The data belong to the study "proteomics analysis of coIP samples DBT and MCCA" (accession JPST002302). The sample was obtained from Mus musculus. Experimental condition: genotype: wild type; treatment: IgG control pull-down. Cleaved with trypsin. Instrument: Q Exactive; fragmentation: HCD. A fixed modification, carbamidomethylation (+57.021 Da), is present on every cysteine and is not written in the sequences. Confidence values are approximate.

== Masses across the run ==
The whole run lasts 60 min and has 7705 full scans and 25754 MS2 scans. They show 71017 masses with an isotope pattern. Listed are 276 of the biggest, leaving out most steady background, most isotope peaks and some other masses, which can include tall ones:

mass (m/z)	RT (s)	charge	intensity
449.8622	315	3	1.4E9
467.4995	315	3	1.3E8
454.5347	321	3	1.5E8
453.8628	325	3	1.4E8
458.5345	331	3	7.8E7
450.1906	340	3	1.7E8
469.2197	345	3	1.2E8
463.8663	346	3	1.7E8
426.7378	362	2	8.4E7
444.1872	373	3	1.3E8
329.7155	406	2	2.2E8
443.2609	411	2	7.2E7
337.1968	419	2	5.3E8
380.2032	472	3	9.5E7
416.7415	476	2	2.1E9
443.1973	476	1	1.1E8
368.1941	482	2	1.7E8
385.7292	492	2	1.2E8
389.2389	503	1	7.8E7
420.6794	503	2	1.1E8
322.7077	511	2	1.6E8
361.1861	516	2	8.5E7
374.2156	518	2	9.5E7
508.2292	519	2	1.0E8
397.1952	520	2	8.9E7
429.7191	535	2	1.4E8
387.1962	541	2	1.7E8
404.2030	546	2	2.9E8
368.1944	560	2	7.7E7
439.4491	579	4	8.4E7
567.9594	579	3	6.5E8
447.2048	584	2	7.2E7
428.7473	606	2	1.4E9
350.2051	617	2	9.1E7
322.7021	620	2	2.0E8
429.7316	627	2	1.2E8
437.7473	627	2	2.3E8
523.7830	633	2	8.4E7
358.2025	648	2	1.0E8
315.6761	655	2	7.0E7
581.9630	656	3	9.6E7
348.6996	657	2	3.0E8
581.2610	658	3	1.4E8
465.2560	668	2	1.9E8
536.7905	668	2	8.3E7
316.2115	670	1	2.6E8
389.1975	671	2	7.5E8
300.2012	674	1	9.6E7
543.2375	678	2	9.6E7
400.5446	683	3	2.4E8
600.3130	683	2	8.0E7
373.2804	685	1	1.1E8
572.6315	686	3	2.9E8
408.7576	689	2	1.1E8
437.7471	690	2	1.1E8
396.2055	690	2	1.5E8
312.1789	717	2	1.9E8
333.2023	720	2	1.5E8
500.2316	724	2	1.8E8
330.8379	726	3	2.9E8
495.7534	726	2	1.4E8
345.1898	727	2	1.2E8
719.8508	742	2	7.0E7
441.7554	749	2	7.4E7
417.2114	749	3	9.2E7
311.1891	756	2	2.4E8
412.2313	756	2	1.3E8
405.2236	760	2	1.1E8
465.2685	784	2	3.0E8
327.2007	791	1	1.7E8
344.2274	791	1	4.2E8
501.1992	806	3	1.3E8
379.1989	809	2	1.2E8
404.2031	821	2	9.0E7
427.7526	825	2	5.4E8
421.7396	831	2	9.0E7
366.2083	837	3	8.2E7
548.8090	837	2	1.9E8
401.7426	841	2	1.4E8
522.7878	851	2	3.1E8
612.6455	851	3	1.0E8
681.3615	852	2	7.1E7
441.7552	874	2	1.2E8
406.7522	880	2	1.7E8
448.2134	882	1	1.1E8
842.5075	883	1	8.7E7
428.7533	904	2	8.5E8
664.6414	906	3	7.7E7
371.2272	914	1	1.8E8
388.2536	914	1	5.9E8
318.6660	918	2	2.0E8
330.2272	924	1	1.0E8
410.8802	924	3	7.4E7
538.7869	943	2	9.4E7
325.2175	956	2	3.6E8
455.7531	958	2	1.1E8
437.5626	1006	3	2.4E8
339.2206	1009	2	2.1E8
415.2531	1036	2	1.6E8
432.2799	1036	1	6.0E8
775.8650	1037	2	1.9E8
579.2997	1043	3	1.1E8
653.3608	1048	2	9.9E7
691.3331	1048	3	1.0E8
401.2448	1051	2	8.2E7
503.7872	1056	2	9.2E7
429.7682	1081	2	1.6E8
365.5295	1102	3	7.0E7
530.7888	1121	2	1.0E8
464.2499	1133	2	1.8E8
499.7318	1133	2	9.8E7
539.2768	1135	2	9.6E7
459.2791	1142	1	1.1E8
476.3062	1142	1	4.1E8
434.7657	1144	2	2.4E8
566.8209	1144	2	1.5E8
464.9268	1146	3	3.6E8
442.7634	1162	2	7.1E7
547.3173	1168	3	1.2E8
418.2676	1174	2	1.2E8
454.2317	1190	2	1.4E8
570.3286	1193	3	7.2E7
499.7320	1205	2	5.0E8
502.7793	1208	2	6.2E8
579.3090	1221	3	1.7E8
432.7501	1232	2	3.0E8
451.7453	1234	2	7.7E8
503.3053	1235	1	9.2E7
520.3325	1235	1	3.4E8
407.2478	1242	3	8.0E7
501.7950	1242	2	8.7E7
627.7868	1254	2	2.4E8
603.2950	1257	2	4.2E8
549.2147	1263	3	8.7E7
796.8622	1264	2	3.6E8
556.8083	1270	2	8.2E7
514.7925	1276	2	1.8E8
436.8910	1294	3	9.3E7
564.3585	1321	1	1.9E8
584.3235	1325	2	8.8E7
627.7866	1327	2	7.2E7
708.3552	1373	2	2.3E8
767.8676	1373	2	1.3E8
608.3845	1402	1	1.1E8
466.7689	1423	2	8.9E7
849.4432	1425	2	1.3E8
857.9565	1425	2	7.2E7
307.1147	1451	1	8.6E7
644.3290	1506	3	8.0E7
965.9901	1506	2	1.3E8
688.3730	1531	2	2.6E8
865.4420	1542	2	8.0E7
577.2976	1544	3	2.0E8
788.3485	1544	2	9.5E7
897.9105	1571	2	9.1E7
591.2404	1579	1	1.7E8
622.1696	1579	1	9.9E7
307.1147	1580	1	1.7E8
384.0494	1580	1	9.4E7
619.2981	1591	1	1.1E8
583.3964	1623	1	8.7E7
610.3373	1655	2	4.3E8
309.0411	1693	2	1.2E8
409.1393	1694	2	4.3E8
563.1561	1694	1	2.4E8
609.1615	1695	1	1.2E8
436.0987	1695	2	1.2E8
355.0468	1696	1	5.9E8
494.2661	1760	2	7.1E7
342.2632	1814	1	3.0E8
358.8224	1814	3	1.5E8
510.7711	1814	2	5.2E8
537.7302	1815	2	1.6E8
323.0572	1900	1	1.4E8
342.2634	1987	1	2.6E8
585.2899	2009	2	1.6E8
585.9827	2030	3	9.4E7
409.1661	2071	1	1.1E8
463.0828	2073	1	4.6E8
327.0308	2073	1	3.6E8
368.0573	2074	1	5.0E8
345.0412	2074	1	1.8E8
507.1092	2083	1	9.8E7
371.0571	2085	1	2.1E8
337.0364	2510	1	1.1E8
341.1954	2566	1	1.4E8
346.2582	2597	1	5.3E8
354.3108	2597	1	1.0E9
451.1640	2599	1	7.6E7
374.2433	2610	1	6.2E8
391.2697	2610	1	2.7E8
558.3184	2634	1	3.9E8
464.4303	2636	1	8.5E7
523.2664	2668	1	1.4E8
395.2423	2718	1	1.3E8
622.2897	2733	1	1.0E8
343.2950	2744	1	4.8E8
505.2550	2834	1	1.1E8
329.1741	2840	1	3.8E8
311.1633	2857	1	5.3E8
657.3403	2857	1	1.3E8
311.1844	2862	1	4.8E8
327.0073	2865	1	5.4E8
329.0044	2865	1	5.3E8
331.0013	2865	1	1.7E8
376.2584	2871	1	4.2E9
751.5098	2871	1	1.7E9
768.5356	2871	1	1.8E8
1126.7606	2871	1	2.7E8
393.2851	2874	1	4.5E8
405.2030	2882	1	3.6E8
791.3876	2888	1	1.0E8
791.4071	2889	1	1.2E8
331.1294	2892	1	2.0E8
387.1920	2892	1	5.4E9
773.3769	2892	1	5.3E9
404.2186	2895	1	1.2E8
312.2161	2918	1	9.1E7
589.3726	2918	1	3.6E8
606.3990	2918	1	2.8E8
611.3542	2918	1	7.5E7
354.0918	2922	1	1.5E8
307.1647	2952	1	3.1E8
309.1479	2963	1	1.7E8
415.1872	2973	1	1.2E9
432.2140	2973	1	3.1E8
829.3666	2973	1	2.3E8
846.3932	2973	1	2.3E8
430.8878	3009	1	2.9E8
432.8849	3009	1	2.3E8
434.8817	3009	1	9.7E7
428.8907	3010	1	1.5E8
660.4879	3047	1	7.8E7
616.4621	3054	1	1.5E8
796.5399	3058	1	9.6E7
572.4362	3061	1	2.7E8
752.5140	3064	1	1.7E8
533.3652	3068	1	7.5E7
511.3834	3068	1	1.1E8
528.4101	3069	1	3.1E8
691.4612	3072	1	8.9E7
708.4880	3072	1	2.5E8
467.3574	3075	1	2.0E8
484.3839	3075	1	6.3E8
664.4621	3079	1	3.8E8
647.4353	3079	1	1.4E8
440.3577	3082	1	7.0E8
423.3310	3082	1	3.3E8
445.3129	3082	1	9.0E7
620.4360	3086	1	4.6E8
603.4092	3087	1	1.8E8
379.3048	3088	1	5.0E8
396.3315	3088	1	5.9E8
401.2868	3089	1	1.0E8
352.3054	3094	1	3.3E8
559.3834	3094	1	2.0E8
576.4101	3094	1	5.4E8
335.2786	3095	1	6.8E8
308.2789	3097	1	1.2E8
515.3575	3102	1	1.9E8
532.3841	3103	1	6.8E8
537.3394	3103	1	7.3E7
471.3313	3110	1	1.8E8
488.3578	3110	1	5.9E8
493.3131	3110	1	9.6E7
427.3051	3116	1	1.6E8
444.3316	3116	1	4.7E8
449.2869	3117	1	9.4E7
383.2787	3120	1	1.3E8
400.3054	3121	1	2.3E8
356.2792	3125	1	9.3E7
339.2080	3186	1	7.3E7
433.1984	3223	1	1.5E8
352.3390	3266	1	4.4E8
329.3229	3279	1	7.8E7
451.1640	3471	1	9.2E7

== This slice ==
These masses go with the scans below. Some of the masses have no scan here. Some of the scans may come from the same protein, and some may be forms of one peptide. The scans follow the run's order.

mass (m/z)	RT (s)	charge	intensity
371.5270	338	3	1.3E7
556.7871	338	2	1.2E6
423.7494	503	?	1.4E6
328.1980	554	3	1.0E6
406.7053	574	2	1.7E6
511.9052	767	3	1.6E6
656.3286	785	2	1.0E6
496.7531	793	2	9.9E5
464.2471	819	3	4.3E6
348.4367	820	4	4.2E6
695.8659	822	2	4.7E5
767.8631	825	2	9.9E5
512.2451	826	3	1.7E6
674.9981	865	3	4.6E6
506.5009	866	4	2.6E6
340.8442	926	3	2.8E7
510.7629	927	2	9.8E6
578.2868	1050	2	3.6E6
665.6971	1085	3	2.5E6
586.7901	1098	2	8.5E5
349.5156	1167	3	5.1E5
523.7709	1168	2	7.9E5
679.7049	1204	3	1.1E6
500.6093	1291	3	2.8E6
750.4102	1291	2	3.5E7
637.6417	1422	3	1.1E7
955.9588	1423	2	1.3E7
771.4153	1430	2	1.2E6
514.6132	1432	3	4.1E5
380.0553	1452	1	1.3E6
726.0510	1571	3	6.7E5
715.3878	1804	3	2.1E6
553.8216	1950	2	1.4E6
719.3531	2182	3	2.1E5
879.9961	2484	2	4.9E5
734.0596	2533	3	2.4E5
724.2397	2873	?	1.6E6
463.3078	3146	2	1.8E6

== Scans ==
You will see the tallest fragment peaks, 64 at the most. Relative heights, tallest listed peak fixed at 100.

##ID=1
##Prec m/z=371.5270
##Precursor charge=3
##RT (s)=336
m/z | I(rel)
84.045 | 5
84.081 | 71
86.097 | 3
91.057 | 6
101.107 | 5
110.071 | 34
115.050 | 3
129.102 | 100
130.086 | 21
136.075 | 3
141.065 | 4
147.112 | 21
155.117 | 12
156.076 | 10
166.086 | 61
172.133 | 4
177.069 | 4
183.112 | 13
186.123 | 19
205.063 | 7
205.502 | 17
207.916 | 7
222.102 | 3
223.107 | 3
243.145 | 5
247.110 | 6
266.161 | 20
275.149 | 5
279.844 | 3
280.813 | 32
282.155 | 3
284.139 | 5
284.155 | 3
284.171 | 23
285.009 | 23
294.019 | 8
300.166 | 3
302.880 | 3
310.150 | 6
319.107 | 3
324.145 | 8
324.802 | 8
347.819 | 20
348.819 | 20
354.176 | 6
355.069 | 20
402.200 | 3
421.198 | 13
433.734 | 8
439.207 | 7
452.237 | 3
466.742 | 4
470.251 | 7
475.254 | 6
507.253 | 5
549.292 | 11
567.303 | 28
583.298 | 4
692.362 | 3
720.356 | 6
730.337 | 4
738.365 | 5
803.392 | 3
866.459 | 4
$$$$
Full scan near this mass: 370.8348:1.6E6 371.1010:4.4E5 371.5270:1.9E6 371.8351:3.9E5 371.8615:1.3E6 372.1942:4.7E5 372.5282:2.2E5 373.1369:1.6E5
Peak identities: 84.081 is K-NH3 immonium; 101.107 is K immonium; 110.071 is H immonium; 129.102 is y1-H2O; 130.086 is y1-NH3; 147.112 is y1; 183.112 is b2-CH4SO; 243.145 is internal-GGK; 247.110 is b2; 266.161 is y2-H2O; 284.155 is y4++; 284.171 is y2; 300.166 is internal-GGGK; 319.107 is internal-M(ox)GGG; 354.176 is b5-CH4SO; 421.198 is internal-PWH; 433.734 is y8++; 452.237 is y3-H2O; 470.251 is y3; 475.254 is y9-CH4SO++; 507.253 is y9++; 549.292 is y4-H2O; 567.303 is y4; 866.459 is y8
Best hit: VM(ox)GGGKPWHK (confidence 0.99)

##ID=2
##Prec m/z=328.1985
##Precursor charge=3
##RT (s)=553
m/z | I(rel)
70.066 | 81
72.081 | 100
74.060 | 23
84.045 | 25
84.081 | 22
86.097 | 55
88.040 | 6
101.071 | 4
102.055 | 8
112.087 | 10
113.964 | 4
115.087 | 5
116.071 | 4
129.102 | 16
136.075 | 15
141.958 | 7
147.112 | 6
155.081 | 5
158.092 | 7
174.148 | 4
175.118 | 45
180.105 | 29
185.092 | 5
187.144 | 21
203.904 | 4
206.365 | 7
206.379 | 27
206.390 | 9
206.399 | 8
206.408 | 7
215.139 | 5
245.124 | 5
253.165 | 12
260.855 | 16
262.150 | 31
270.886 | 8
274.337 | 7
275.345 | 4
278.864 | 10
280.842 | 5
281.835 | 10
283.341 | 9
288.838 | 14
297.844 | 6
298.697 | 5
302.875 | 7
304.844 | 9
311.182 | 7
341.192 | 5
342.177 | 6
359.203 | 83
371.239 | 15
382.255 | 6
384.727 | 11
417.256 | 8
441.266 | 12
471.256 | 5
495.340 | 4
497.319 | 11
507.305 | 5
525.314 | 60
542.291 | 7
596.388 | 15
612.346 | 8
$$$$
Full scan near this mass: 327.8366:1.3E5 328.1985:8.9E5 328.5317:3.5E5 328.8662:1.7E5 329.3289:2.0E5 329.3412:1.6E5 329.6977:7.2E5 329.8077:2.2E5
Peak identities: 70.066 is P immonium; 74.060 is T immonium; 84.081 is K-NH3 immonium; 86.097 is L/I immonium; 88.040 is D immonium; 112.087 is R-NH3 immonium; 158.092 is y1-NH3; 175.118 is y1; 298.697 is b5++; 371.239 is b3; 596.388 is b5; 612.346 is y5
Best hit: RTLPKPDR (confidence 0.75)

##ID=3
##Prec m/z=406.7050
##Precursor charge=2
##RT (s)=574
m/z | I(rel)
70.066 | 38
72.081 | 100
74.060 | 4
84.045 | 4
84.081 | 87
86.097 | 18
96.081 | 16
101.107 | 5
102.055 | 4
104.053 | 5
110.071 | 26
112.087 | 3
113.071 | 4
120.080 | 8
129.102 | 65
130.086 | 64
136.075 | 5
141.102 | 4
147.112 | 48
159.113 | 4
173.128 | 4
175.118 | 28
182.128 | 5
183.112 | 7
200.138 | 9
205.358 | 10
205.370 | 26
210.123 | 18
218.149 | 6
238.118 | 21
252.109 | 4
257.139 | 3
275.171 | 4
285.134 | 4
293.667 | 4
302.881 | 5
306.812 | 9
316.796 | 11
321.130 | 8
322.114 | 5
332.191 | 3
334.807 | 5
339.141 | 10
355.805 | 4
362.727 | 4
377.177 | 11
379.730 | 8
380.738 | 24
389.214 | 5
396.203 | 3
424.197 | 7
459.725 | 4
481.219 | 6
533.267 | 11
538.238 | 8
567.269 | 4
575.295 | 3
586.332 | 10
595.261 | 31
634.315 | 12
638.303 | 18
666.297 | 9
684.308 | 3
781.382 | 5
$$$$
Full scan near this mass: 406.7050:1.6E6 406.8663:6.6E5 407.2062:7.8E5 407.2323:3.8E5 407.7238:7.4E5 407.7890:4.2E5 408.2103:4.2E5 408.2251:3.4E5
Peak identities: 70.066 is P immonium; 84.081 is K-NH3 immonium; 96.081 is a1; 101.107 is K immonium; 129.102 is y1-H2O; 130.086 is y1-NH3; 147.112 is y1; 200.138 is y2-H2O; 210.123 is a2; 218.149 is y2; 238.118 is b2; 275.171 is y3; 332.191 is y4; 389.214 is y5; 396.203 is a3; 424.197 is b3; 481.219 is b4; 538.238 is b5; 567.269 is a6; 575.295 is y6; 595.261 is b6; 638.303 is a7; 666.297 is b7
Best hit: (+26)-PNWGGGAK (confidence 0.90)

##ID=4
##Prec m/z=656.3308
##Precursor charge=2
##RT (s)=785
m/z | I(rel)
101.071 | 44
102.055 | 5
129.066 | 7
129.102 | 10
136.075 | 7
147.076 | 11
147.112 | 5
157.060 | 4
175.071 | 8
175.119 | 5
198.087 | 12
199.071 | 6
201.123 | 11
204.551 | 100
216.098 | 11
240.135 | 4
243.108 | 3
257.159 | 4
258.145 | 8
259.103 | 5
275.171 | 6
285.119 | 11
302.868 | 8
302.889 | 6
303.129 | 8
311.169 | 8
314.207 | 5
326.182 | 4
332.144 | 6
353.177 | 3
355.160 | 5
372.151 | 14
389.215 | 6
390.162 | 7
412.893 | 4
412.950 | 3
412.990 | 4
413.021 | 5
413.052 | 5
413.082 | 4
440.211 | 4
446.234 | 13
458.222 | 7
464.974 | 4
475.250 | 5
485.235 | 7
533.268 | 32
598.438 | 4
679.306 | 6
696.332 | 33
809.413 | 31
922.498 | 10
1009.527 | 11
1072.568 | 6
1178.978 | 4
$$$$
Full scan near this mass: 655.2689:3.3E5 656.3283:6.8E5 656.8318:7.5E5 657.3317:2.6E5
Peak identities: 101.071 is Q immonium; 129.102 is y1-H2O; 136.075 is Y immonium; 147.076 is a2; 147.112 is y1; 157.060 is b2-H2O; 175.071 is b2; 198.087 is internal-SQ-H2O; 201.123 is internal-SL; 216.098 is internal-SQ; 243.108 is internal-NQ; 257.159 is y2-H2O; 258.145 is y2-NH3; 259.103 is internal-SGN; 275.171 is y2; 285.119 is b3-H2O; 303.129 is b3; 314.207 is internal-SLL; 372.151 is b4-H2O; 389.215 is y3; 390.162 is b4; 446.234 is y4; 485.235 is b5-H2O; 533.268 is y5; 679.306 is y6-NH3; 696.332 is y6; 809.413 is y7; 922.498 is y8; 1009.527 is y9
Best hit: SSQSLLYSGNQK (confidence 0.99)

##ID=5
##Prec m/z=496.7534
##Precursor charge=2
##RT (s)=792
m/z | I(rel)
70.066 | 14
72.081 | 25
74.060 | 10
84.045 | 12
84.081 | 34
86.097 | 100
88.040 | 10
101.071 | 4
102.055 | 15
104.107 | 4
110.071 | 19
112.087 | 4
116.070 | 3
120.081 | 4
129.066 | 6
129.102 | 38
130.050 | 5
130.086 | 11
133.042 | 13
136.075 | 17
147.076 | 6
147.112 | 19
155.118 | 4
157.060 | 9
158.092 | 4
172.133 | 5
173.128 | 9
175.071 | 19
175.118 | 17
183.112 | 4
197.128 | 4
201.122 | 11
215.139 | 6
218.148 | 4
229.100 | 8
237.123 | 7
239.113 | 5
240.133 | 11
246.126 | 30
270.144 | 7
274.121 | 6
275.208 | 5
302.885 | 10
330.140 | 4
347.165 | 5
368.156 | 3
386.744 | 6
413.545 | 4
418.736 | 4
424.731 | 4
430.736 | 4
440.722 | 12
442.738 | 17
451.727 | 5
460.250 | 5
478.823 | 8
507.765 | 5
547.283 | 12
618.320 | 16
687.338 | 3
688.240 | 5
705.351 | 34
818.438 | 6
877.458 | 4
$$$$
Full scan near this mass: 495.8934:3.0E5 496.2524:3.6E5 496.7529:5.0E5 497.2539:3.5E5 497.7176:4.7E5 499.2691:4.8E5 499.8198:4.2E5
Peak identities: 86.097 is L/I immonium; 88.040 is D immonium; 112.087 is R-NH3 immonium; 147.076 is a2; 157.060 is b2-H2O; 158.092 is y1-NH3; 175.071 is b2; 175.118 is y1; 270.144 is b3-H2O; 330.140 is y3-NH3; 347.165 is y3; 460.250 is y4; 547.283 is y5; 618.320 is y6; 687.338 is y7-H2O; 705.351 is y7; 818.438 is y8
Best hit: SSLSASLGDR (confidence 0.99)

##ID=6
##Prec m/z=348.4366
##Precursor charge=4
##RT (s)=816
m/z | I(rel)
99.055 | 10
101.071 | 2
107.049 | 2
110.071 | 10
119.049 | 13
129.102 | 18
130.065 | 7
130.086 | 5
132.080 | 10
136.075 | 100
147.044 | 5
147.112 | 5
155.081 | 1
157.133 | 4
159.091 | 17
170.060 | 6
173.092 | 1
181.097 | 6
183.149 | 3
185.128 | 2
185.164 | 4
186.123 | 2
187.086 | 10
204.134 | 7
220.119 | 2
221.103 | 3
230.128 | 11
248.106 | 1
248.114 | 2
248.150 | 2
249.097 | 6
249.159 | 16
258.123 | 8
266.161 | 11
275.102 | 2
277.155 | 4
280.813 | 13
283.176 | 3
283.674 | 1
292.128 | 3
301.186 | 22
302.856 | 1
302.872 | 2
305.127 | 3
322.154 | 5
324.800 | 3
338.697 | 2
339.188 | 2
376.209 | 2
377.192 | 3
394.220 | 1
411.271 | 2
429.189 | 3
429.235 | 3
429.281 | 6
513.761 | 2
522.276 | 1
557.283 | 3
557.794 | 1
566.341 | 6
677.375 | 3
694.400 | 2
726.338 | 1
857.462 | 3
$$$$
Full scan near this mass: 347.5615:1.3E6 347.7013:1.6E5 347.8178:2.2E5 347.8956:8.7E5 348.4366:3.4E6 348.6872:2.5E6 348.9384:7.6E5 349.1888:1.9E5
Peak identities: 101.071 is Q immonium; 110.071 is H immonium; 129.102 is y1-H2O; 130.086 is y1-NH3; 136.075 is Y immonium; 147.112 is y1; 155.081 is internal-PG; 157.133 is internal-IA-CO; 159.091 is W immonium; 185.128 is internal-IA; 186.123 is y2-H2O; 204.134 is y2; 230.128 is internal-AW-CO; 249.159 is a2; 258.123 is internal-AW; 266.161 is internal-HK; 277.155 is b2; 283.176 is y3-H2O; 283.674 is y5++; 292.128 is internal-YQ; 301.186 is y3; 339.188 is y6-NH3++; 394.220 is internal-QHK; 411.271 is y4-H2O; 429.189 is internal-YQH; 429.235 is y7++; 429.281 is y4; 513.761 is y8-NH3++; 522.276 is y8++; 557.283 is internal-YQHK; 557.794 is y9++; 566.341 is y5; 677.375 is y6-NH3; 694.400 is y6; 857.462 is y7
Best hit: YIAWYQHKPGK (confidence 0.99)

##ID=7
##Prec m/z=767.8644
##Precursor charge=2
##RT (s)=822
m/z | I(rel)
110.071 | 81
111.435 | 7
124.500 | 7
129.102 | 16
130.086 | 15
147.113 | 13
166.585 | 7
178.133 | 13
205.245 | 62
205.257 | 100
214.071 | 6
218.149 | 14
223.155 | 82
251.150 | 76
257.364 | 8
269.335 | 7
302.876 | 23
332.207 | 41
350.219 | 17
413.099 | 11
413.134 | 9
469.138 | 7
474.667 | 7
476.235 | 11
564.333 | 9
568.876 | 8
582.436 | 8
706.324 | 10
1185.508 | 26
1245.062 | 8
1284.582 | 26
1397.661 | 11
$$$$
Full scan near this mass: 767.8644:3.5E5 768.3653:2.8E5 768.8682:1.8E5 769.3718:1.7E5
Peak identities: 110.071 is H immonium; 129.102 is y1-H2O; 130.086 is y1-NH3; 147.113 is y1; 218.149 is y2; 223.155 is a2; 251.150 is b2; 332.207 is b3-H2O; 350.219 is b3; 476.235 is y4; 706.324 is y6; 1185.508 is y10; 1284.582 is y11; 1397.661 is y12
Best hit: HLVGVCYTEEEAK (confidence 0.99)

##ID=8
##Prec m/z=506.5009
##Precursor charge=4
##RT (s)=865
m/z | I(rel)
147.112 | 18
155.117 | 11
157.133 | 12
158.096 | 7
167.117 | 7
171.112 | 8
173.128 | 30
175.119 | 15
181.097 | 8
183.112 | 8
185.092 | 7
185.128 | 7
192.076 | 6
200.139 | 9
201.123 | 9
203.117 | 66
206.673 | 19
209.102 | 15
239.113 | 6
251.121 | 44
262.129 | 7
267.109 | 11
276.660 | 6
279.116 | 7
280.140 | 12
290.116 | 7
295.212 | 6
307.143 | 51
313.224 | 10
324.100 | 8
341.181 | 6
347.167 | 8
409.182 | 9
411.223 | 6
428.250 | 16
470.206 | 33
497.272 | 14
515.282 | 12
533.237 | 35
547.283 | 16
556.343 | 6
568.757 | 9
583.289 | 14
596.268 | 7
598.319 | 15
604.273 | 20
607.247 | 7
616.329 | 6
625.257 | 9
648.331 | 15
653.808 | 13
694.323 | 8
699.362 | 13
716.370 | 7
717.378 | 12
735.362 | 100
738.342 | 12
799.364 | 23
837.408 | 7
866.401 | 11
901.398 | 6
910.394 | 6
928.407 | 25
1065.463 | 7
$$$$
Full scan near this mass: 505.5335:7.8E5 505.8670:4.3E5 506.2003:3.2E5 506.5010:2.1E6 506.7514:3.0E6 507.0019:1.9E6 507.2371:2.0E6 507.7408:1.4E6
Peak identities: 147.112 is y1; 157.133 is internal-AL-CO; 171.112 is internal-VA; 173.128 is internal-TV-CO; 183.112 is b2-NH3; 185.128 is internal-AL; 200.139 is b2; 201.123 is internal-TV; 209.102 is internal-AH; 239.113 is internal-HE-CO; 267.109 is internal-HE; 280.140 is internal-AAH; 290.116 is y2-NH3; 295.212 is b3-H2O; 307.143 is y2; 313.224 is b3; 324.100 is internal-YC; 409.182 is internal-AAHE; 411.223 is b4-NH3; 428.250 is b4; 470.206 is y3; 497.272 is b5-H2O; 515.282 is b5; 533.237 is y8++; 568.757 is y9++; 583.289 is y4; 598.319 is b6-H2O; 604.273 is y10++; 616.329 is b6; 653.808 is y11++; 694.323 is y5-H2O; 699.362 is b7-H2O; 717.378 is b7; 799.364 is y6; 910.394 is y7-H2O; 928.407 is y7; 1065.463 is y8
Best hit: KALDSTTVAAHESEIYCK (confidence 0.99)

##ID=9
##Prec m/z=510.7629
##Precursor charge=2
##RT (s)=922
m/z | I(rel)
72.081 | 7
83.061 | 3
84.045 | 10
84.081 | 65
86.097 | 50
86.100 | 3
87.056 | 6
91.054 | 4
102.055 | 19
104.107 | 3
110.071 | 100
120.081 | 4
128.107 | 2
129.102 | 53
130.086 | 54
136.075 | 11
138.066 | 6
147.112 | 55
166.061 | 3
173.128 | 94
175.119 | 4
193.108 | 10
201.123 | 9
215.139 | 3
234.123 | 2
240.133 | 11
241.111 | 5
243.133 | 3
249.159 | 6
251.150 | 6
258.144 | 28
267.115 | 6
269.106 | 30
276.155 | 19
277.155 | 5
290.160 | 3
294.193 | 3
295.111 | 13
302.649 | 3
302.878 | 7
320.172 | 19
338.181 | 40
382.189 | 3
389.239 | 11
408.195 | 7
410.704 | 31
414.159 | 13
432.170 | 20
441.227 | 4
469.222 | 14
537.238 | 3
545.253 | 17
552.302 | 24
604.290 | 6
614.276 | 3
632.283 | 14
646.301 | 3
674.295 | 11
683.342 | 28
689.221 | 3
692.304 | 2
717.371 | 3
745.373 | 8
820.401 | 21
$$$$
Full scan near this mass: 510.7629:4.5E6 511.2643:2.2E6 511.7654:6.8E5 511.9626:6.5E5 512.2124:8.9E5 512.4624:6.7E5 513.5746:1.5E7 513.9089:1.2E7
Peak identities: 84.045 is E-H2O immonium; 84.081 is K-NH3 immonium; 86.097 is L/I immonium; 102.055 is E immonium; 110.071 is H immonium; 129.102 is y1-H2O; 130.086 is y1-NH3; 136.075 is Y immonium; 147.112 is y1; 173.128 is a2; 201.123 is b2; 215.139 is internal-LE-CO; 241.111 is internal-HM-CO; 243.133 is internal-LE; 249.159 is internal-YL-CO; 251.150 is internal-LH; 258.144 is y2-H2O; 267.115 is internal-MY-CO; 269.106 is internal-HM; 276.155 is y2; 277.155 is internal-YL; 295.111 is internal-MY; 320.172 is b3-H2O; 338.181 is b3; 382.189 is internal-LHM; 389.239 is y3; 408.195 is internal-MYL; 410.704 is y6++; 432.170 is internal-HMY; 441.227 is a4; 469.222 is b4; 537.238 is internal-MYLE; 545.253 is internal-LHMY; 552.302 is y4; 604.290 is a5; 614.276 is b5-H2O; 632.283 is b5; 683.342 is y5; 717.371 is a6; 745.373 is b6; 820.401 is y6
Best hit: SLHMYLEK (confidence 0.99)

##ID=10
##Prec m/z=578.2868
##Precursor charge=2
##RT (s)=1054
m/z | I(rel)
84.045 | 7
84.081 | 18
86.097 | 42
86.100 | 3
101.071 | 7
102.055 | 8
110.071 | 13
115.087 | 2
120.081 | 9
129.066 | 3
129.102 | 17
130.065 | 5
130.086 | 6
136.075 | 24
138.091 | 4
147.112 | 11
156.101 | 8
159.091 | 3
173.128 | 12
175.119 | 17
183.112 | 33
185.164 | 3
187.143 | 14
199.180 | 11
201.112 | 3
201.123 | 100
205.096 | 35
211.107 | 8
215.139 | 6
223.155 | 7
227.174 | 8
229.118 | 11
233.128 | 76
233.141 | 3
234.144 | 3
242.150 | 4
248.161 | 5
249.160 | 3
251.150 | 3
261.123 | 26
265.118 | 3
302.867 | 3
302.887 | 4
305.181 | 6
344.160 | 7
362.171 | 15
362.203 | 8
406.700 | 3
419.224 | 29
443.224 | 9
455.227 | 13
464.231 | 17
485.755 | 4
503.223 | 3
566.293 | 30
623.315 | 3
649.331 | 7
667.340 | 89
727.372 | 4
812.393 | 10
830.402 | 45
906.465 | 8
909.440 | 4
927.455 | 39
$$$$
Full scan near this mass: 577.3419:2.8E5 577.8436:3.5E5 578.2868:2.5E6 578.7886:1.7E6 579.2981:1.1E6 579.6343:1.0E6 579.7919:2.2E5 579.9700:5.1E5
Peak identities: 84.045 is E-H2O immonium; 84.081 is K-NH3 immonium; 102.055 is a1; 120.081 is F immonium; 129.102 is y1-H2O; 130.086 is y1-NH3; 136.075 is Y immonium; 147.112 is y1; 201.112 is y5-H2O++; 201.123 is a2; 205.096 is internal-FG; 211.107 is b2-H2O; 229.118 is b2; 233.128 is internal-PY-CO; 248.161 is y2; 261.123 is internal-PY; 265.118 is internal-YT; 305.181 is y3; 344.160 is internal-PYT-H2O; 362.171 is internal-PYT; 362.203 is y4; 406.700 is y8-H2O++; 419.224 is y5; 455.227 is y9-H2O++; 464.231 is y9++; 566.293 is y6; 649.331 is y7-H2O; 667.340 is y7; 812.393 is y8-H2O; 830.402 is y8; 909.440 is y9-H2O; 927.455 is y9
Best hit: EVPYTFGGGTK (confidence 0.99)

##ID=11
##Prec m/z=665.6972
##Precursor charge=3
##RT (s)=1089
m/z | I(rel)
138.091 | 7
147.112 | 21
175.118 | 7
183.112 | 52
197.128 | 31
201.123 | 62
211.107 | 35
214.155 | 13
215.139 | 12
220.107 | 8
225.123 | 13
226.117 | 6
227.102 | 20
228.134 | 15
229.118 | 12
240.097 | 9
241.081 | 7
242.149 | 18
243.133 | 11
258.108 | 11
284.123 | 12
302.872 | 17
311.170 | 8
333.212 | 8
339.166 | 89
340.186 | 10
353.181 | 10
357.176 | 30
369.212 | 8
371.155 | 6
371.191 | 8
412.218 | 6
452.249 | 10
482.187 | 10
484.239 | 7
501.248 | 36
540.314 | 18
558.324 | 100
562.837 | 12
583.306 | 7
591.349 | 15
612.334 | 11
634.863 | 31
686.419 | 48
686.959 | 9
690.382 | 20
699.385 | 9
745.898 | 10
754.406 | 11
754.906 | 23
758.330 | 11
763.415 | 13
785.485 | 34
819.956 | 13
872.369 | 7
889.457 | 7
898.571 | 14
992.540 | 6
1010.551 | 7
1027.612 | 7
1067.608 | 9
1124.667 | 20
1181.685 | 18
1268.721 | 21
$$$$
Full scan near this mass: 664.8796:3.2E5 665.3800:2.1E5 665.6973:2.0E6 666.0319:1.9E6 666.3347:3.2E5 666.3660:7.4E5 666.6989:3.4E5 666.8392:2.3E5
Peak identities: 147.112 is y1; 201.123 is a2; 211.107 is b2-H2O; 214.155 is internal-QL-CO; 215.139 is internal-EL-CO; 225.123 is internal-EL-H2O; 226.117 is internal-PGA; 227.102 is internal-PE; 228.134 is internal-VQ; 229.118 is b2; 240.097 is internal-QE-H2O; 242.149 is internal-QL; 243.133 is internal-EL; 258.108 is internal-QE; 284.123 is internal-GPE; 333.212 is y3; 339.166 is b3-H2O; 340.186 is internal-PEL; 353.181 is internal-LQE-H2O; 357.176 is b3; 371.155 is internal-ESGP; 371.191 is internal-LQE; 412.218 is internal-PGASV; 452.249 is b4-H2O; 540.314 is y6-H2O; 558.324 is y6; 562.837 is y11++; 591.349 is y12++; 634.863 is y13++; 686.419 is y7; 690.382 is y14-H2O++; 699.385 is y14++; 754.406 is y15-H2O++; 754.906 is y15-NH3++; 763.415 is y15++; 785.485 is y8; 819.956 is y16++; 898.571 is y9; 1027.612 is y10; 1124.667 is y11; 1181.685 is y12; 1268.721 is y13
Best hit: EVQLQESGPELVKPGASVK (confidence 0.99)

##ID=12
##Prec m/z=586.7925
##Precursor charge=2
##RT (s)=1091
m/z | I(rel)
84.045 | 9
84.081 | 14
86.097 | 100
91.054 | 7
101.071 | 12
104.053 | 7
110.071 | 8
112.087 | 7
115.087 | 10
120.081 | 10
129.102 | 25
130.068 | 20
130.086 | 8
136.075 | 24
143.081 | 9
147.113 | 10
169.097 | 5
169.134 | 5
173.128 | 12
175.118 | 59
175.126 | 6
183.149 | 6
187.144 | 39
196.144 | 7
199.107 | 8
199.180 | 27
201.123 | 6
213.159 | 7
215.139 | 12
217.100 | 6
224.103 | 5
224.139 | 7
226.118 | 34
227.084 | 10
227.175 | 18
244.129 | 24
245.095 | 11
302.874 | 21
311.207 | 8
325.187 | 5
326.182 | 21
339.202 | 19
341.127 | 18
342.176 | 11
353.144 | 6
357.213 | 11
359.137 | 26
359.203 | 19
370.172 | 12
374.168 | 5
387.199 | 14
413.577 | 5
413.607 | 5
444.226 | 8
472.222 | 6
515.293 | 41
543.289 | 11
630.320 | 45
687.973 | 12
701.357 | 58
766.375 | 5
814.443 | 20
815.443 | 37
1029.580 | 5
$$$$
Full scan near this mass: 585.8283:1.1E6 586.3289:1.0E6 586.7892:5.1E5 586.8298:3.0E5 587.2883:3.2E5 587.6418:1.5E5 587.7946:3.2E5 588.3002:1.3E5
Peak identities: 86.097 is L/I immonium; 104.053 is M immonium; 112.087 is R-NH3 immonium; 130.068 is a1; 175.118 is y1; 217.100 is a2; 226.118 is internal-SGV-H2O; 227.084 is b2-H2O; 244.129 is internal-SGV; 245.095 is b2; 341.127 is b3-H2O; 342.176 is y7-H2O++; 359.137 is b3; 370.172 is y3-NH3; 387.199 is y3; 444.226 is a4; 472.222 is b4; 543.289 is y5; 630.320 is y6; 701.357 is y7; 814.443 is y8
Best hit: (+26)-MSNLASGVPDR (confidence 0.85)

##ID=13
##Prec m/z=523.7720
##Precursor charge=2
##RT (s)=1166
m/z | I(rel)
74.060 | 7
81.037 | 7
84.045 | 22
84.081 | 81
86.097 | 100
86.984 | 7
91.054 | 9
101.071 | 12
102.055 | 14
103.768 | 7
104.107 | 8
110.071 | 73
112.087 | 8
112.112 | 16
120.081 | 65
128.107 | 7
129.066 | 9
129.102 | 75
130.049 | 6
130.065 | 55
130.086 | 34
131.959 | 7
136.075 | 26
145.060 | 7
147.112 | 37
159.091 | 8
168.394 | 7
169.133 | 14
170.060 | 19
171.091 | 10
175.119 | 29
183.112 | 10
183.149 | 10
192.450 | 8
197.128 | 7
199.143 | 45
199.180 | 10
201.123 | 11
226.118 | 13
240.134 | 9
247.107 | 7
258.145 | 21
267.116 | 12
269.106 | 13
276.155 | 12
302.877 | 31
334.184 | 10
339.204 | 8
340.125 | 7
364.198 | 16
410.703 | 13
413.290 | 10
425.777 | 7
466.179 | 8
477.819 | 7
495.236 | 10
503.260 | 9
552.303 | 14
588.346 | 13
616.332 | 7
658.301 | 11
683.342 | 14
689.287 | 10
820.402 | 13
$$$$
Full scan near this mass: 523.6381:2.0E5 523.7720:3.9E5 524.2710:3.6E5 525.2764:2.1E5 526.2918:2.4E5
Relative to scan 9, the neutral mass is about 26.02 Da heavier. Recurring here: scan 9's y1, y2, y4, y5, y6 and y6++. Shifted by that mass: scan 9's b3 to 364.198, b4 to 495.236, b5 to 658.301.
Peak identities: 84.045 is E-H2O immonium; 84.081 is K-NH3 immonium; 86.097 is L/I immonium; 102.055 is E immonium; 110.071 is H immonium; 129.102 is y1-H2O; 130.086 is y1-NH3; 136.075 is Y immonium; 147.112 is y1; 199.143 is a2; 258.145 is y2-H2O; 276.155 is y2; 364.198 is b3; 410.703 is y6++; 495.236 is b4; 552.303 is y4; 658.301 is b5; 683.342 is y5; 820.402 is y6
Best hit: (+26)-SLHMYLEK (confidence 0.85)

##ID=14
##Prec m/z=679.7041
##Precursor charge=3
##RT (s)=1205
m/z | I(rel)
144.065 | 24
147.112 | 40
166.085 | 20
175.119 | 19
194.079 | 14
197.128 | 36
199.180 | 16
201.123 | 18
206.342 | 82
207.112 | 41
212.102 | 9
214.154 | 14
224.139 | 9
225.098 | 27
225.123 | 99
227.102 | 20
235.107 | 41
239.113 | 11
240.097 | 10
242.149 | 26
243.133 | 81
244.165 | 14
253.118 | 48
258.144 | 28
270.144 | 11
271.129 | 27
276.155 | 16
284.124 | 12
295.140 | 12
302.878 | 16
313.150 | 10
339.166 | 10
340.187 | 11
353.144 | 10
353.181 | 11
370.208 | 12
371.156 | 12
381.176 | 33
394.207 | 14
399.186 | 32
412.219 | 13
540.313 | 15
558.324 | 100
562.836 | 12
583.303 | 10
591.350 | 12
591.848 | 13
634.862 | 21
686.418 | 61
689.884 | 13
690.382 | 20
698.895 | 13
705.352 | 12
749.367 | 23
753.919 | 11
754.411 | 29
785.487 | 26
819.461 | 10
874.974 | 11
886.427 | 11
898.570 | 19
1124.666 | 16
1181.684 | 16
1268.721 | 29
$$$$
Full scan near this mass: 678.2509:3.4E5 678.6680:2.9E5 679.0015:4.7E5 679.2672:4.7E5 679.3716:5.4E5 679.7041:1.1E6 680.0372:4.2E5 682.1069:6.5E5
Compared with scan 11, the neutral mass is about 42.02 Da heavier. Recurring here: scan 11's y8, y9, y11, y11++, y12, y12++, y13 and y13++.
Peak identities: 144.065 is a1; 147.112 is y1; 214.154 is internal-QL-CO; 227.102 is internal-PE; 242.149 is internal-QL; 243.133 is a2; 253.118 is b2-H2O; 258.144 is internal-ASV; 271.129 is b2; 284.124 is internal-GPE; 313.150 is internal-PGAS; 340.187 is internal-PEL; 370.208 is internal-QLQ; 371.156 is internal-ESGP; 381.176 is b3-H2O; 399.186 is b3; 412.219 is internal-PGASV; 540.313 is y6-H2O; 558.324 is y6; 562.836 is y11++; 591.350 is y12++; 591.848 is y12++ iso1; 634.862 is y13++; 686.418 is y7; 690.382 is y14-H2O++; 754.411 is y15-H2O++; 785.487 is y8; 874.974 is y17-H2O++; 898.570 is y9; 1124.666 is y11; 1181.684 is y12; 1268.721 is y13
Best hit: (ac)-EVQLQESGPELVKPGASVK (confidence 0.90)

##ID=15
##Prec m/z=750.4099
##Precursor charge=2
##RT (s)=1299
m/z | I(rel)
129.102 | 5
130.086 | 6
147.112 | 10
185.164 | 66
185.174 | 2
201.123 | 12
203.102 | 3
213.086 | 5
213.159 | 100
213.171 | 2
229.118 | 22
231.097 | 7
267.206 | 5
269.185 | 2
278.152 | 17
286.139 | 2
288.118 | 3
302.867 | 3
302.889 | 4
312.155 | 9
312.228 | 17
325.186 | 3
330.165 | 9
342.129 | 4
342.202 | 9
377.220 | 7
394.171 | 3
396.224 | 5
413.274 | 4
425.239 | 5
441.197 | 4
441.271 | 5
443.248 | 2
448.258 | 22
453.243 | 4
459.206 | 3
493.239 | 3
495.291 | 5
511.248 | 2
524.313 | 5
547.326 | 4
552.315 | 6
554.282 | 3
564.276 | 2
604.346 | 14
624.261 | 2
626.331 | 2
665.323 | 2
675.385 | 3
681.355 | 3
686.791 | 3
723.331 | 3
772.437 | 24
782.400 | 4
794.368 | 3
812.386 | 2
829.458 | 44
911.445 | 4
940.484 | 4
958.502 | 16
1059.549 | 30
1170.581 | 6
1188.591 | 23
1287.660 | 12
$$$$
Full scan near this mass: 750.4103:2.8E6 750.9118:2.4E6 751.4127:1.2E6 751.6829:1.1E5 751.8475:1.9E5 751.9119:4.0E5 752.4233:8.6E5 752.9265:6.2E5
Peak identities: 129.102 is y1-H2O; 130.086 is y1-NH3; 147.112 is y1; 185.164 is a2; 201.123 is internal-VE-CO; 203.102 is internal-ET-CO; 213.086 is internal-ET-H2O; 213.159 is b2; 229.118 is internal-VE; 231.097 is internal-ET; 278.152 is y2; 288.118 is internal-TEG; 312.155 is internal-VET-H2O; 312.228 is b3; 325.186 is internal-PAGV; 330.165 is internal-VET; 342.202 is internal-LVE; 377.220 is y3; 396.224 is internal-PAGVA; 413.274 is a4; 441.271 is b4; 443.248 is internal-LVET; 448.258 is y4; 459.206 is internal-VETE; 495.291 is internal-PAGVAV; 547.326 is y5; 604.346 is y6; 675.385 is y7; 772.437 is y8; 829.458 is y9; 940.484 is y10-H2O; 958.502 is y10; 1059.549 is y11; 1170.581 is y12-H2O; 1188.591 is y12; 1287.660 is y13
Best hit: VLVETEGPAGVAVMK (confidence 0.99)

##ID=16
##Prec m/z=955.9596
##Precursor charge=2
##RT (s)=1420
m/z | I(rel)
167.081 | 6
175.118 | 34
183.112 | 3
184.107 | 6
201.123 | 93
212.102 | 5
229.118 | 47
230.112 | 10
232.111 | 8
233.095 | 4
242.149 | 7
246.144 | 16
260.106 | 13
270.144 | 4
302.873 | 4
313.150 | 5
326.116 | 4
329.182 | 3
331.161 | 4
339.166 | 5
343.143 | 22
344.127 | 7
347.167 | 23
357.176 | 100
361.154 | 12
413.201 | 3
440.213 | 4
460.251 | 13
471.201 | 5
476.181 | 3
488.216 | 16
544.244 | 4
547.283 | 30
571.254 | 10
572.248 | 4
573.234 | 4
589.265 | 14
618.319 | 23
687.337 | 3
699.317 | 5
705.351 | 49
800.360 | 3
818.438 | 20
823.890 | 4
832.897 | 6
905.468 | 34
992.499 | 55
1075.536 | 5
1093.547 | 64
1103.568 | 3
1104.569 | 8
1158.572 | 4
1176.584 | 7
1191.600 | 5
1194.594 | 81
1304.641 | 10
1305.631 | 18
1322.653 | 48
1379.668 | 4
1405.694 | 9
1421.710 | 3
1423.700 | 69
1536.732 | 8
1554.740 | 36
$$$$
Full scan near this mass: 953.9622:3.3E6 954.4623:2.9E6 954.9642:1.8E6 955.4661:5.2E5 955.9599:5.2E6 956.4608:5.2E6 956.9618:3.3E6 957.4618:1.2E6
Against scan 5, the neutral mass is about 918.41 Da heavier. Recurring here: scan 5's y1, y3, y4, y5, y6, y7 and y8.
Peak identities: 175.118 is y1; 201.123 is a2; 212.102 is internal-TQ-H2O; 229.118 is b2; 230.112 is internal-TQ; 232.111 is internal-QM-CO; 233.095 is internal-MT; 242.149 is internal-IQ; 260.106 is internal-QM; 313.150 is internal-TQT-H2O; 329.182 is a3; 331.161 is internal-TQT; 339.166 is b3-H2O; 343.143 is internal-QMT-H2O; 347.167 is y3; 357.176 is b3; 361.154 is internal-QMT; 460.251 is y4; 488.216 is b4; 547.283 is y5; 571.254 is b5-H2O; 589.265 is b5; 618.319 is y6; 687.337 is y7-H2O; 699.317 is b6-H2O; 705.351 is y7; 800.360 is b7-H2O; 818.438 is y8; 832.897 is y16-H2O++; 905.468 is y9; 992.499 is y10; 1075.536 is y11-H2O; 1093.547 is y11; 1176.584 is y12-H2O; 1194.594 is y12; 1304.641 is y13-H2O; 1305.631 is y13-NH3; 1322.653 is y13; 1405.694 is y14-H2O; 1423.700 is y14; 1536.732 is y15-H2O; 1554.740 is y15
Best hit: DIQMTQTTSSLSASLGDR (confidence 0.99)

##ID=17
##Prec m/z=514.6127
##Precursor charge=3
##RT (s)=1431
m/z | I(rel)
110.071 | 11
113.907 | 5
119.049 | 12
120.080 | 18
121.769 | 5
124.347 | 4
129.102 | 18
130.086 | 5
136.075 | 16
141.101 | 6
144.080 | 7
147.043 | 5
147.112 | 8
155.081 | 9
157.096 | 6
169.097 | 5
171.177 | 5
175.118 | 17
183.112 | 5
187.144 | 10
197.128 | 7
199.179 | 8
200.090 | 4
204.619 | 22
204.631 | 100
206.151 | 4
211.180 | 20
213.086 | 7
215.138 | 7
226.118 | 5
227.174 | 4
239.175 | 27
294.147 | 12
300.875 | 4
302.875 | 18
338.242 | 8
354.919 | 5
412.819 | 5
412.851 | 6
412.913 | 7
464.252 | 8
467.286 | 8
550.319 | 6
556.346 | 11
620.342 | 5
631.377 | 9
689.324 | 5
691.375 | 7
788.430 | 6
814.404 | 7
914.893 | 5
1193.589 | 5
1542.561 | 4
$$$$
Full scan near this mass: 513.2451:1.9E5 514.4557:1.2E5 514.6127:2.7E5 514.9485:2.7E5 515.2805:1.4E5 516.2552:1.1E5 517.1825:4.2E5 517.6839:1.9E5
Peak identities: 129.102 is y1-H2O; 130.086 is y1-NH3; 147.112 is y1; 211.180 is a2; 226.118 is internal-GPA; 239.175 is b2; 294.147 is y2; 338.242 is b3; 464.252 is y4; 467.286 is b4; 550.319 is b5-H2O; 556.346 is y6-CH4SO; 620.342 is y6; 691.375 is y7; 788.430 is y8
Best hit: (+26)-VLVETEGPAGVAVM(ox)K (confidence 0.85)

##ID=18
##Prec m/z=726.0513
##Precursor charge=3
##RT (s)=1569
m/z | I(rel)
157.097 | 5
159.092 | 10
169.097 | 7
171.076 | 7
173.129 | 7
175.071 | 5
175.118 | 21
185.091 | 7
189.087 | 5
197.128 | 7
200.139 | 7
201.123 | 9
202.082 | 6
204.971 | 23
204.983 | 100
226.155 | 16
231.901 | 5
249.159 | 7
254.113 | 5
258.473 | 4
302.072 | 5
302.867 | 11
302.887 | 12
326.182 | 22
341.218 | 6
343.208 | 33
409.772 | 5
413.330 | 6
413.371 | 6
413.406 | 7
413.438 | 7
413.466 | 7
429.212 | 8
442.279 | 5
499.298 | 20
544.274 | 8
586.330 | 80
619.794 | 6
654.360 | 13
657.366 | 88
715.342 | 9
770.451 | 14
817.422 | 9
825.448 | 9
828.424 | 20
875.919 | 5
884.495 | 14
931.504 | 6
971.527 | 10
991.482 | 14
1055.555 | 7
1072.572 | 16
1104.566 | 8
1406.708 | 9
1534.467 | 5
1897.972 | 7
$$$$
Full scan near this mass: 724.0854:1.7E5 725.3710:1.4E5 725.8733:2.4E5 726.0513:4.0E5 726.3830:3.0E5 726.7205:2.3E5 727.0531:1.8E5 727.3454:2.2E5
Peak identities: 157.097 is internal-GV; 159.092 is W immonium; 169.097 is internal-PA; 171.076 is internal-TS-H2O; 175.071 is b2; 175.118 is y1; 185.091 is internal-SP; 189.087 is internal-TS; 197.128 is internal-VP; 202.082 is internal-SN; 226.155 is internal-PK; 254.113 is b3-H2O; 326.182 is y3-NH3; 343.208 is y3; 429.212 is internal-PW(diox)I; 442.279 is y4; 499.298 is y5; 544.274 is b9-NH3++; 586.330 is y6; 654.360 is internal-PKPW(diox)I; 657.366 is y7; 715.342 is b6; 770.451 is y8; 817.422 is internal-PKPW(diox)IY; 828.424 is b7; 884.495 is y9; 971.527 is y10; 991.482 is b8; 1055.555 is y11-NH3; 1072.572 is y11; 1104.566 is b9
Best hit: SSPKPW(diox)IYLTSNLASGVPAR (confidence 0.85)

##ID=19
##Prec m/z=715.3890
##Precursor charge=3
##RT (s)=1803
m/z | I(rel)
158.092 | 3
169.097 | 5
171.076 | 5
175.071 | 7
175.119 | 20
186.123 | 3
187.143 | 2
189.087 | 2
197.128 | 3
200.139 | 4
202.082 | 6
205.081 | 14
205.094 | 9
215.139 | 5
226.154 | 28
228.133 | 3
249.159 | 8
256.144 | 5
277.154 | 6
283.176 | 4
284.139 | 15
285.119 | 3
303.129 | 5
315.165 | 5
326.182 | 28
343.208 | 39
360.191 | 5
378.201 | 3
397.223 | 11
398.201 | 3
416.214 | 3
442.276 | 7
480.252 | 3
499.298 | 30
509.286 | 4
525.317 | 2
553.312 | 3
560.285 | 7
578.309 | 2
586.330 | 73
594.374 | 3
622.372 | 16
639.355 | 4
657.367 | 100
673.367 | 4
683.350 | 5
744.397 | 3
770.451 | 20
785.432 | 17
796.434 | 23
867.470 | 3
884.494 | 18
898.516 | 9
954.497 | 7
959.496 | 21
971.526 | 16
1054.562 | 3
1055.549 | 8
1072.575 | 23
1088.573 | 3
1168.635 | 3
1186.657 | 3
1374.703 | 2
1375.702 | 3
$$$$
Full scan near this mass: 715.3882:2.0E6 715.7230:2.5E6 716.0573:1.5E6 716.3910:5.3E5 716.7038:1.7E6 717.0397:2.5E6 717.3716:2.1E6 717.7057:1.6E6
Against scan 18, the neutral mass is about 31.99 Da lighter. The peaks in common include scan 18's y3, y4, y5, y6, y7, y8, y9 and y10. Moved by the same mass: that scan's b6 to 683.350, b7 to 796.434, b8 to 959.496, b9 to 1072.575.
Peak identities: 158.092 is y1-NH3; 169.097 is internal-PA; 171.076 is internal-TS-H2O; 175.071 is b2; 175.119 is y1; 187.143 is internal-LT-CO; 189.087 is internal-TS; 197.128 is internal-VP; 200.139 is internal-NL-CO; 202.082 is internal-SN; 215.139 is internal-LT; 226.154 is internal-PK; 228.133 is internal-NL; 249.159 is internal-IY-CO; 256.144 is internal-PW-CO; 277.154 is internal-IY; 284.139 is internal-PW; 285.119 is internal-TSN-H2O; 303.129 is internal-TSN; 315.165 is internal-SNL; 326.182 is y3-NH3; 343.208 is y3; 360.191 is internal-YLT-H2O; 378.201 is internal-YLT; 397.223 is internal-PWI; 416.214 is internal-LTSN; 442.276 is y4; 480.252 is b8++; 499.298 is y5; 509.286 is internal-PKPW; 525.317 is internal-KPWI; 560.285 is internal-PWIY; 578.309 is b10-H2O++; 586.330 is y6; 622.372 is internal-PKPWI; 639.355 is y7-H2O; 657.367 is y7; 673.367 is internal-PWIYL; 683.350 is b6; 744.397 is b13++; 770.451 is y8; 785.432 is internal-PKPWIY; 796.434 is b7; 867.470 is y9-NH3; 884.494 is y9; 954.497 is y10-NH3; 959.496 is b8; 971.526 is y10; 1054.562 is b9-H2O; 1055.549 is b9-NH3; 1072.575 is b9; 1168.635 is y12-NH3; 1374.703 is b12; 1375.702 is b12 iso1
Best hit: SSPKPWIYLTSNLASGVPAR (confidence 0.99)

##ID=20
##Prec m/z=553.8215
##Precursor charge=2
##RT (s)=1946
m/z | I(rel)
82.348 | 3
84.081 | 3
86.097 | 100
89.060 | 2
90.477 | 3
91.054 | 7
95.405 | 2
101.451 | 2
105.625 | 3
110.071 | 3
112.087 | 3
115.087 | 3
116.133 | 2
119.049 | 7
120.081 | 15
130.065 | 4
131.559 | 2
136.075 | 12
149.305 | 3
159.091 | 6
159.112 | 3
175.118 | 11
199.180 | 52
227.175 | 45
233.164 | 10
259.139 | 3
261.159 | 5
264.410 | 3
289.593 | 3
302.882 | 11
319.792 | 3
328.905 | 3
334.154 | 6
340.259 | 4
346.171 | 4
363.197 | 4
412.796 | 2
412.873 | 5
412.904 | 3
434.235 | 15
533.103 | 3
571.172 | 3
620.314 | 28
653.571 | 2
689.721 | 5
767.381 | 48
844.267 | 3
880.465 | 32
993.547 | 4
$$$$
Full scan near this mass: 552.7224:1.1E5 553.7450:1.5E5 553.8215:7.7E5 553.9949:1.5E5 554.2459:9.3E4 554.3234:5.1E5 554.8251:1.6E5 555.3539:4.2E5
Peak identities: 86.097 is L/I immonium; 112.087 is R-NH3 immonium; 120.081 is F immonium; 159.091 is W immonium; 175.118 is y1; 199.180 is a2; 227.175 is b2; 233.164 is internal-IF-CO; 259.139 is y2-NH3; 261.159 is internal-IF; 334.154 is internal-FW; 340.259 is b3; 346.171 is y3-NH3; 363.197 is y3; 434.235 is y4; 620.314 is y5; 767.381 is y6; 880.465 is y7; 993.547 is y8
Best hit: LLIFWASTR (confidence 0.99)

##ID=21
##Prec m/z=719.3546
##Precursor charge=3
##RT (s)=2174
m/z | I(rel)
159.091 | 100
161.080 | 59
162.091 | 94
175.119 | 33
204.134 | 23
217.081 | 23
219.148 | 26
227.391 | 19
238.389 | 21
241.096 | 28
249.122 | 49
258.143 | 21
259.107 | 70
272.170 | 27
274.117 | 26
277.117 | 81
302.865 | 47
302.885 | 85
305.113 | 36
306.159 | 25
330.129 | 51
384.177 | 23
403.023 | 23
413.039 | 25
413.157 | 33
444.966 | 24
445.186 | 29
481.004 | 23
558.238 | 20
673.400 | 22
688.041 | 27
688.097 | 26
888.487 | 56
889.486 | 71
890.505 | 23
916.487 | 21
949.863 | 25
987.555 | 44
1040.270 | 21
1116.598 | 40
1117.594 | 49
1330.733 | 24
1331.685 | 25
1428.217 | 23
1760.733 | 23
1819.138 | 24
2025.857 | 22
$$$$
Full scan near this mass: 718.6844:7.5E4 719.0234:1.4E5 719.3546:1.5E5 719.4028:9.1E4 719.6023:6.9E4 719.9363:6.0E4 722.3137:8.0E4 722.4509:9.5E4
Peak identities: none
Best hit: unknown

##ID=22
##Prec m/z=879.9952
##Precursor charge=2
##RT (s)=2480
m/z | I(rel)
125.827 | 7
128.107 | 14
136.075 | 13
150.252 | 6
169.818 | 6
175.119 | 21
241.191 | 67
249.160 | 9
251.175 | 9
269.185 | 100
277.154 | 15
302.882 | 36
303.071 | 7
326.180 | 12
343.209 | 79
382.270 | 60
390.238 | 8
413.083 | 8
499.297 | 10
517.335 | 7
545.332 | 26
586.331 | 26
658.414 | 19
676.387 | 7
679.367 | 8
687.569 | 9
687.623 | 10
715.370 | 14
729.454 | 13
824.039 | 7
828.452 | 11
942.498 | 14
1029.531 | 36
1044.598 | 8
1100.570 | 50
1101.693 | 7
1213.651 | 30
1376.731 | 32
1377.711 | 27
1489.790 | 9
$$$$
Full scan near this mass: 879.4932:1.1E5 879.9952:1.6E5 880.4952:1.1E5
Peak identities: 136.075 is Y immonium; 175.119 is y1; 326.180 is y3-NH3; 343.209 is y3; 390.238 is internal-LIY; 499.297 is y5; 586.331 is y6; 715.370 is y7; 828.452 is y8; 942.498 is y9; 1029.531 is y10; 1100.570 is y11
Best hit: LLIYRASNLESGVPAR (confidence 0.99)

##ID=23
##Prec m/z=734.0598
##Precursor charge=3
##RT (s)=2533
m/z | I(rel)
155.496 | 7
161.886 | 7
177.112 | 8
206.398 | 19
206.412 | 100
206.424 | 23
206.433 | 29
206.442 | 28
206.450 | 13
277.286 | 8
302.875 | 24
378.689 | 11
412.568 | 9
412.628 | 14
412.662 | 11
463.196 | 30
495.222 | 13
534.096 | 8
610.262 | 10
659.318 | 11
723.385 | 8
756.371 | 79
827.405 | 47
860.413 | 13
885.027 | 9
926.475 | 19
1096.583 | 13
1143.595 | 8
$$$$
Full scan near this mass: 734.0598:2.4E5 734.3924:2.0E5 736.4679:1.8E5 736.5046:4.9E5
Peak identities: 378.689 is y5++; 463.196 is internal-PFW(diox); 495.222 is y3-NH3; 610.262 is internal-PFW(diox)F; 659.318 is y4; 756.371 is y5; 827.405 is y6; 860.413 is b8-H2O; 926.475 is y7; 1096.583 is y9; 1143.595 is b11-H2O
Best hit: YTIGLNESLLGIVAPFW(diox)FK (confidence 0.40)

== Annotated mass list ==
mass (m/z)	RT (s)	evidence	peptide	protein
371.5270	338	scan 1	VM(ox)GGGKPWHK	Csrp3
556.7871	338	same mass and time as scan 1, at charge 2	VM(ox)GGGKPWHK	Csrp3
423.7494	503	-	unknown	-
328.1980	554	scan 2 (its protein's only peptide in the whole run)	RTLPKPDR (uncertain)	Trim46, if the peptide is right (rests on one peptide)
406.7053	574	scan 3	(+26)-PNWGGGAK	Csrp3
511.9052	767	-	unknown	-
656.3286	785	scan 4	SSQSLLYSGNQK	Igkv8-30
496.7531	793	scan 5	SSLSASLGDR	MAb 31C6 light chain (A0A0B6VQ20)
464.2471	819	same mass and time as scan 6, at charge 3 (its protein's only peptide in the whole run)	YIAWYQHKPGK	Anti-CEA 79 single chain Fv (Q921A6) (rests on one peptide)
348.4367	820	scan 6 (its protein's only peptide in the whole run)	YIAWYQHKPGK	Anti-CEA 79 single chain Fv (Q921A6) (rests on one peptide)
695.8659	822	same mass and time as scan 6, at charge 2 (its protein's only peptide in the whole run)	YIAWYQHKPGK	Anti-CEA 79 single chain Fv (Q921A6) (rests on one peptide)
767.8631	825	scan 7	HLVGVCYTEEEAK	Cyc1
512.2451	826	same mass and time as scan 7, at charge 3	HLVGVCYTEEEAK	Cyc1
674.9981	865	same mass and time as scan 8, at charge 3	KALDSTTVAAHESEIYCK	Csrp3
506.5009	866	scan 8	KALDSTTVAAHESEIYCK	Csrp3
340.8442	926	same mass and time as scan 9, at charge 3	SLHMYLEK	Eci1
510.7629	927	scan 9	SLHMYLEK	Eci1
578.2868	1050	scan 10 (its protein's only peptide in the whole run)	EVPYTFGGGTK	Ig kappa chain V-III region 50S10.1 (P03977) (rests on one peptide)
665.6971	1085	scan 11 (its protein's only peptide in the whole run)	EVQLQESGPELVKPGASVK	Anti-V3 immunglobulin heavy chain (A0A978W7D6) (rests on one peptide)
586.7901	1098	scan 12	(+26)-MSNLASGVPDR	Ig kappa chain V-II region 2S1.3 (P01629)
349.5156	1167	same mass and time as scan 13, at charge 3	(+26)-SLHMYLEK	Eci1
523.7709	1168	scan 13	(+26)-SLHMYLEK	Eci1
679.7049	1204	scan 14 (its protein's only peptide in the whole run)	(ac)-EVQLQESGPELVKPGASVK	Anti-V3 immunglobulin heavy chain (A0A978W7D6) (rests on one peptide)
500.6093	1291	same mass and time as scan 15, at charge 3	VLVETEGPAGVAVMK	Eci1
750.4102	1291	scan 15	VLVETEGPAGVAVMK	Eci1
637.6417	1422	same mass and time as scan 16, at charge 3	DIQMTQTTSSLSASLGDR	MAb 31C6 light chain (A0A0B6VQ20)
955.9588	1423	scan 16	DIQMTQTTSSLSASLGDR	MAb 31C6 light chain (A0A0B6VQ20)
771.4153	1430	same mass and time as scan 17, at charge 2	(+26)-VLVETEGPAGVAVM(ox)K	Eci1
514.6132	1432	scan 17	(+26)-VLVETEGPAGVAVM(ox)K	Eci1
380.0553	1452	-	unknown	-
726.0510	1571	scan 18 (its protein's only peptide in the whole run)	SSPKPW(diox)IYLTSNLASGVPAR	Igkv4-68 (rests on one peptide)
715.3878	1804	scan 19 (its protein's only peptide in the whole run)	SSPKPWIYLTSNLASGVPAR	Igkv4-68 (rests on one peptide)
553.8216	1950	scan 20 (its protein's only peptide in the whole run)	LLIFWASTR	V(Kappa) gene product (A2NUE7) (rests on one peptide)
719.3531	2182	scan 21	unknown	-
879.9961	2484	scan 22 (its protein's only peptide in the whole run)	LLIYRASNLESGVPAR	Igkv3-9 (rests on one peptide)
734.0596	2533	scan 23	YTIGLNESLLGIVAPFW(diox)FK (only a guess)	Eci1, if the peptide is right
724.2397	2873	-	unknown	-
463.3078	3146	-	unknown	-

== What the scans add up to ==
- Scans 1, 3 and 8: 3 peptides of Cysteine and glycine-rich protein 3 (Csrp3, P50462). These scans cover residues 2-9, 42-59 and 133-142 of its 194 residues.
- Scans 5 and 16: 2 peptides of MAb 31C6 light chain (LC, A0A0B6VQ20). These scans cover residues 21-38 of its 234 residues.
- Scans 9, 13, 15 and 17: 2 peptides of Enoyl-CoA delta isomerase 1, mitochondrial (Eci1, P42125). These scans cover residues 34-48 and 276-283 of its 289 residues. Scan 23 may belong here too.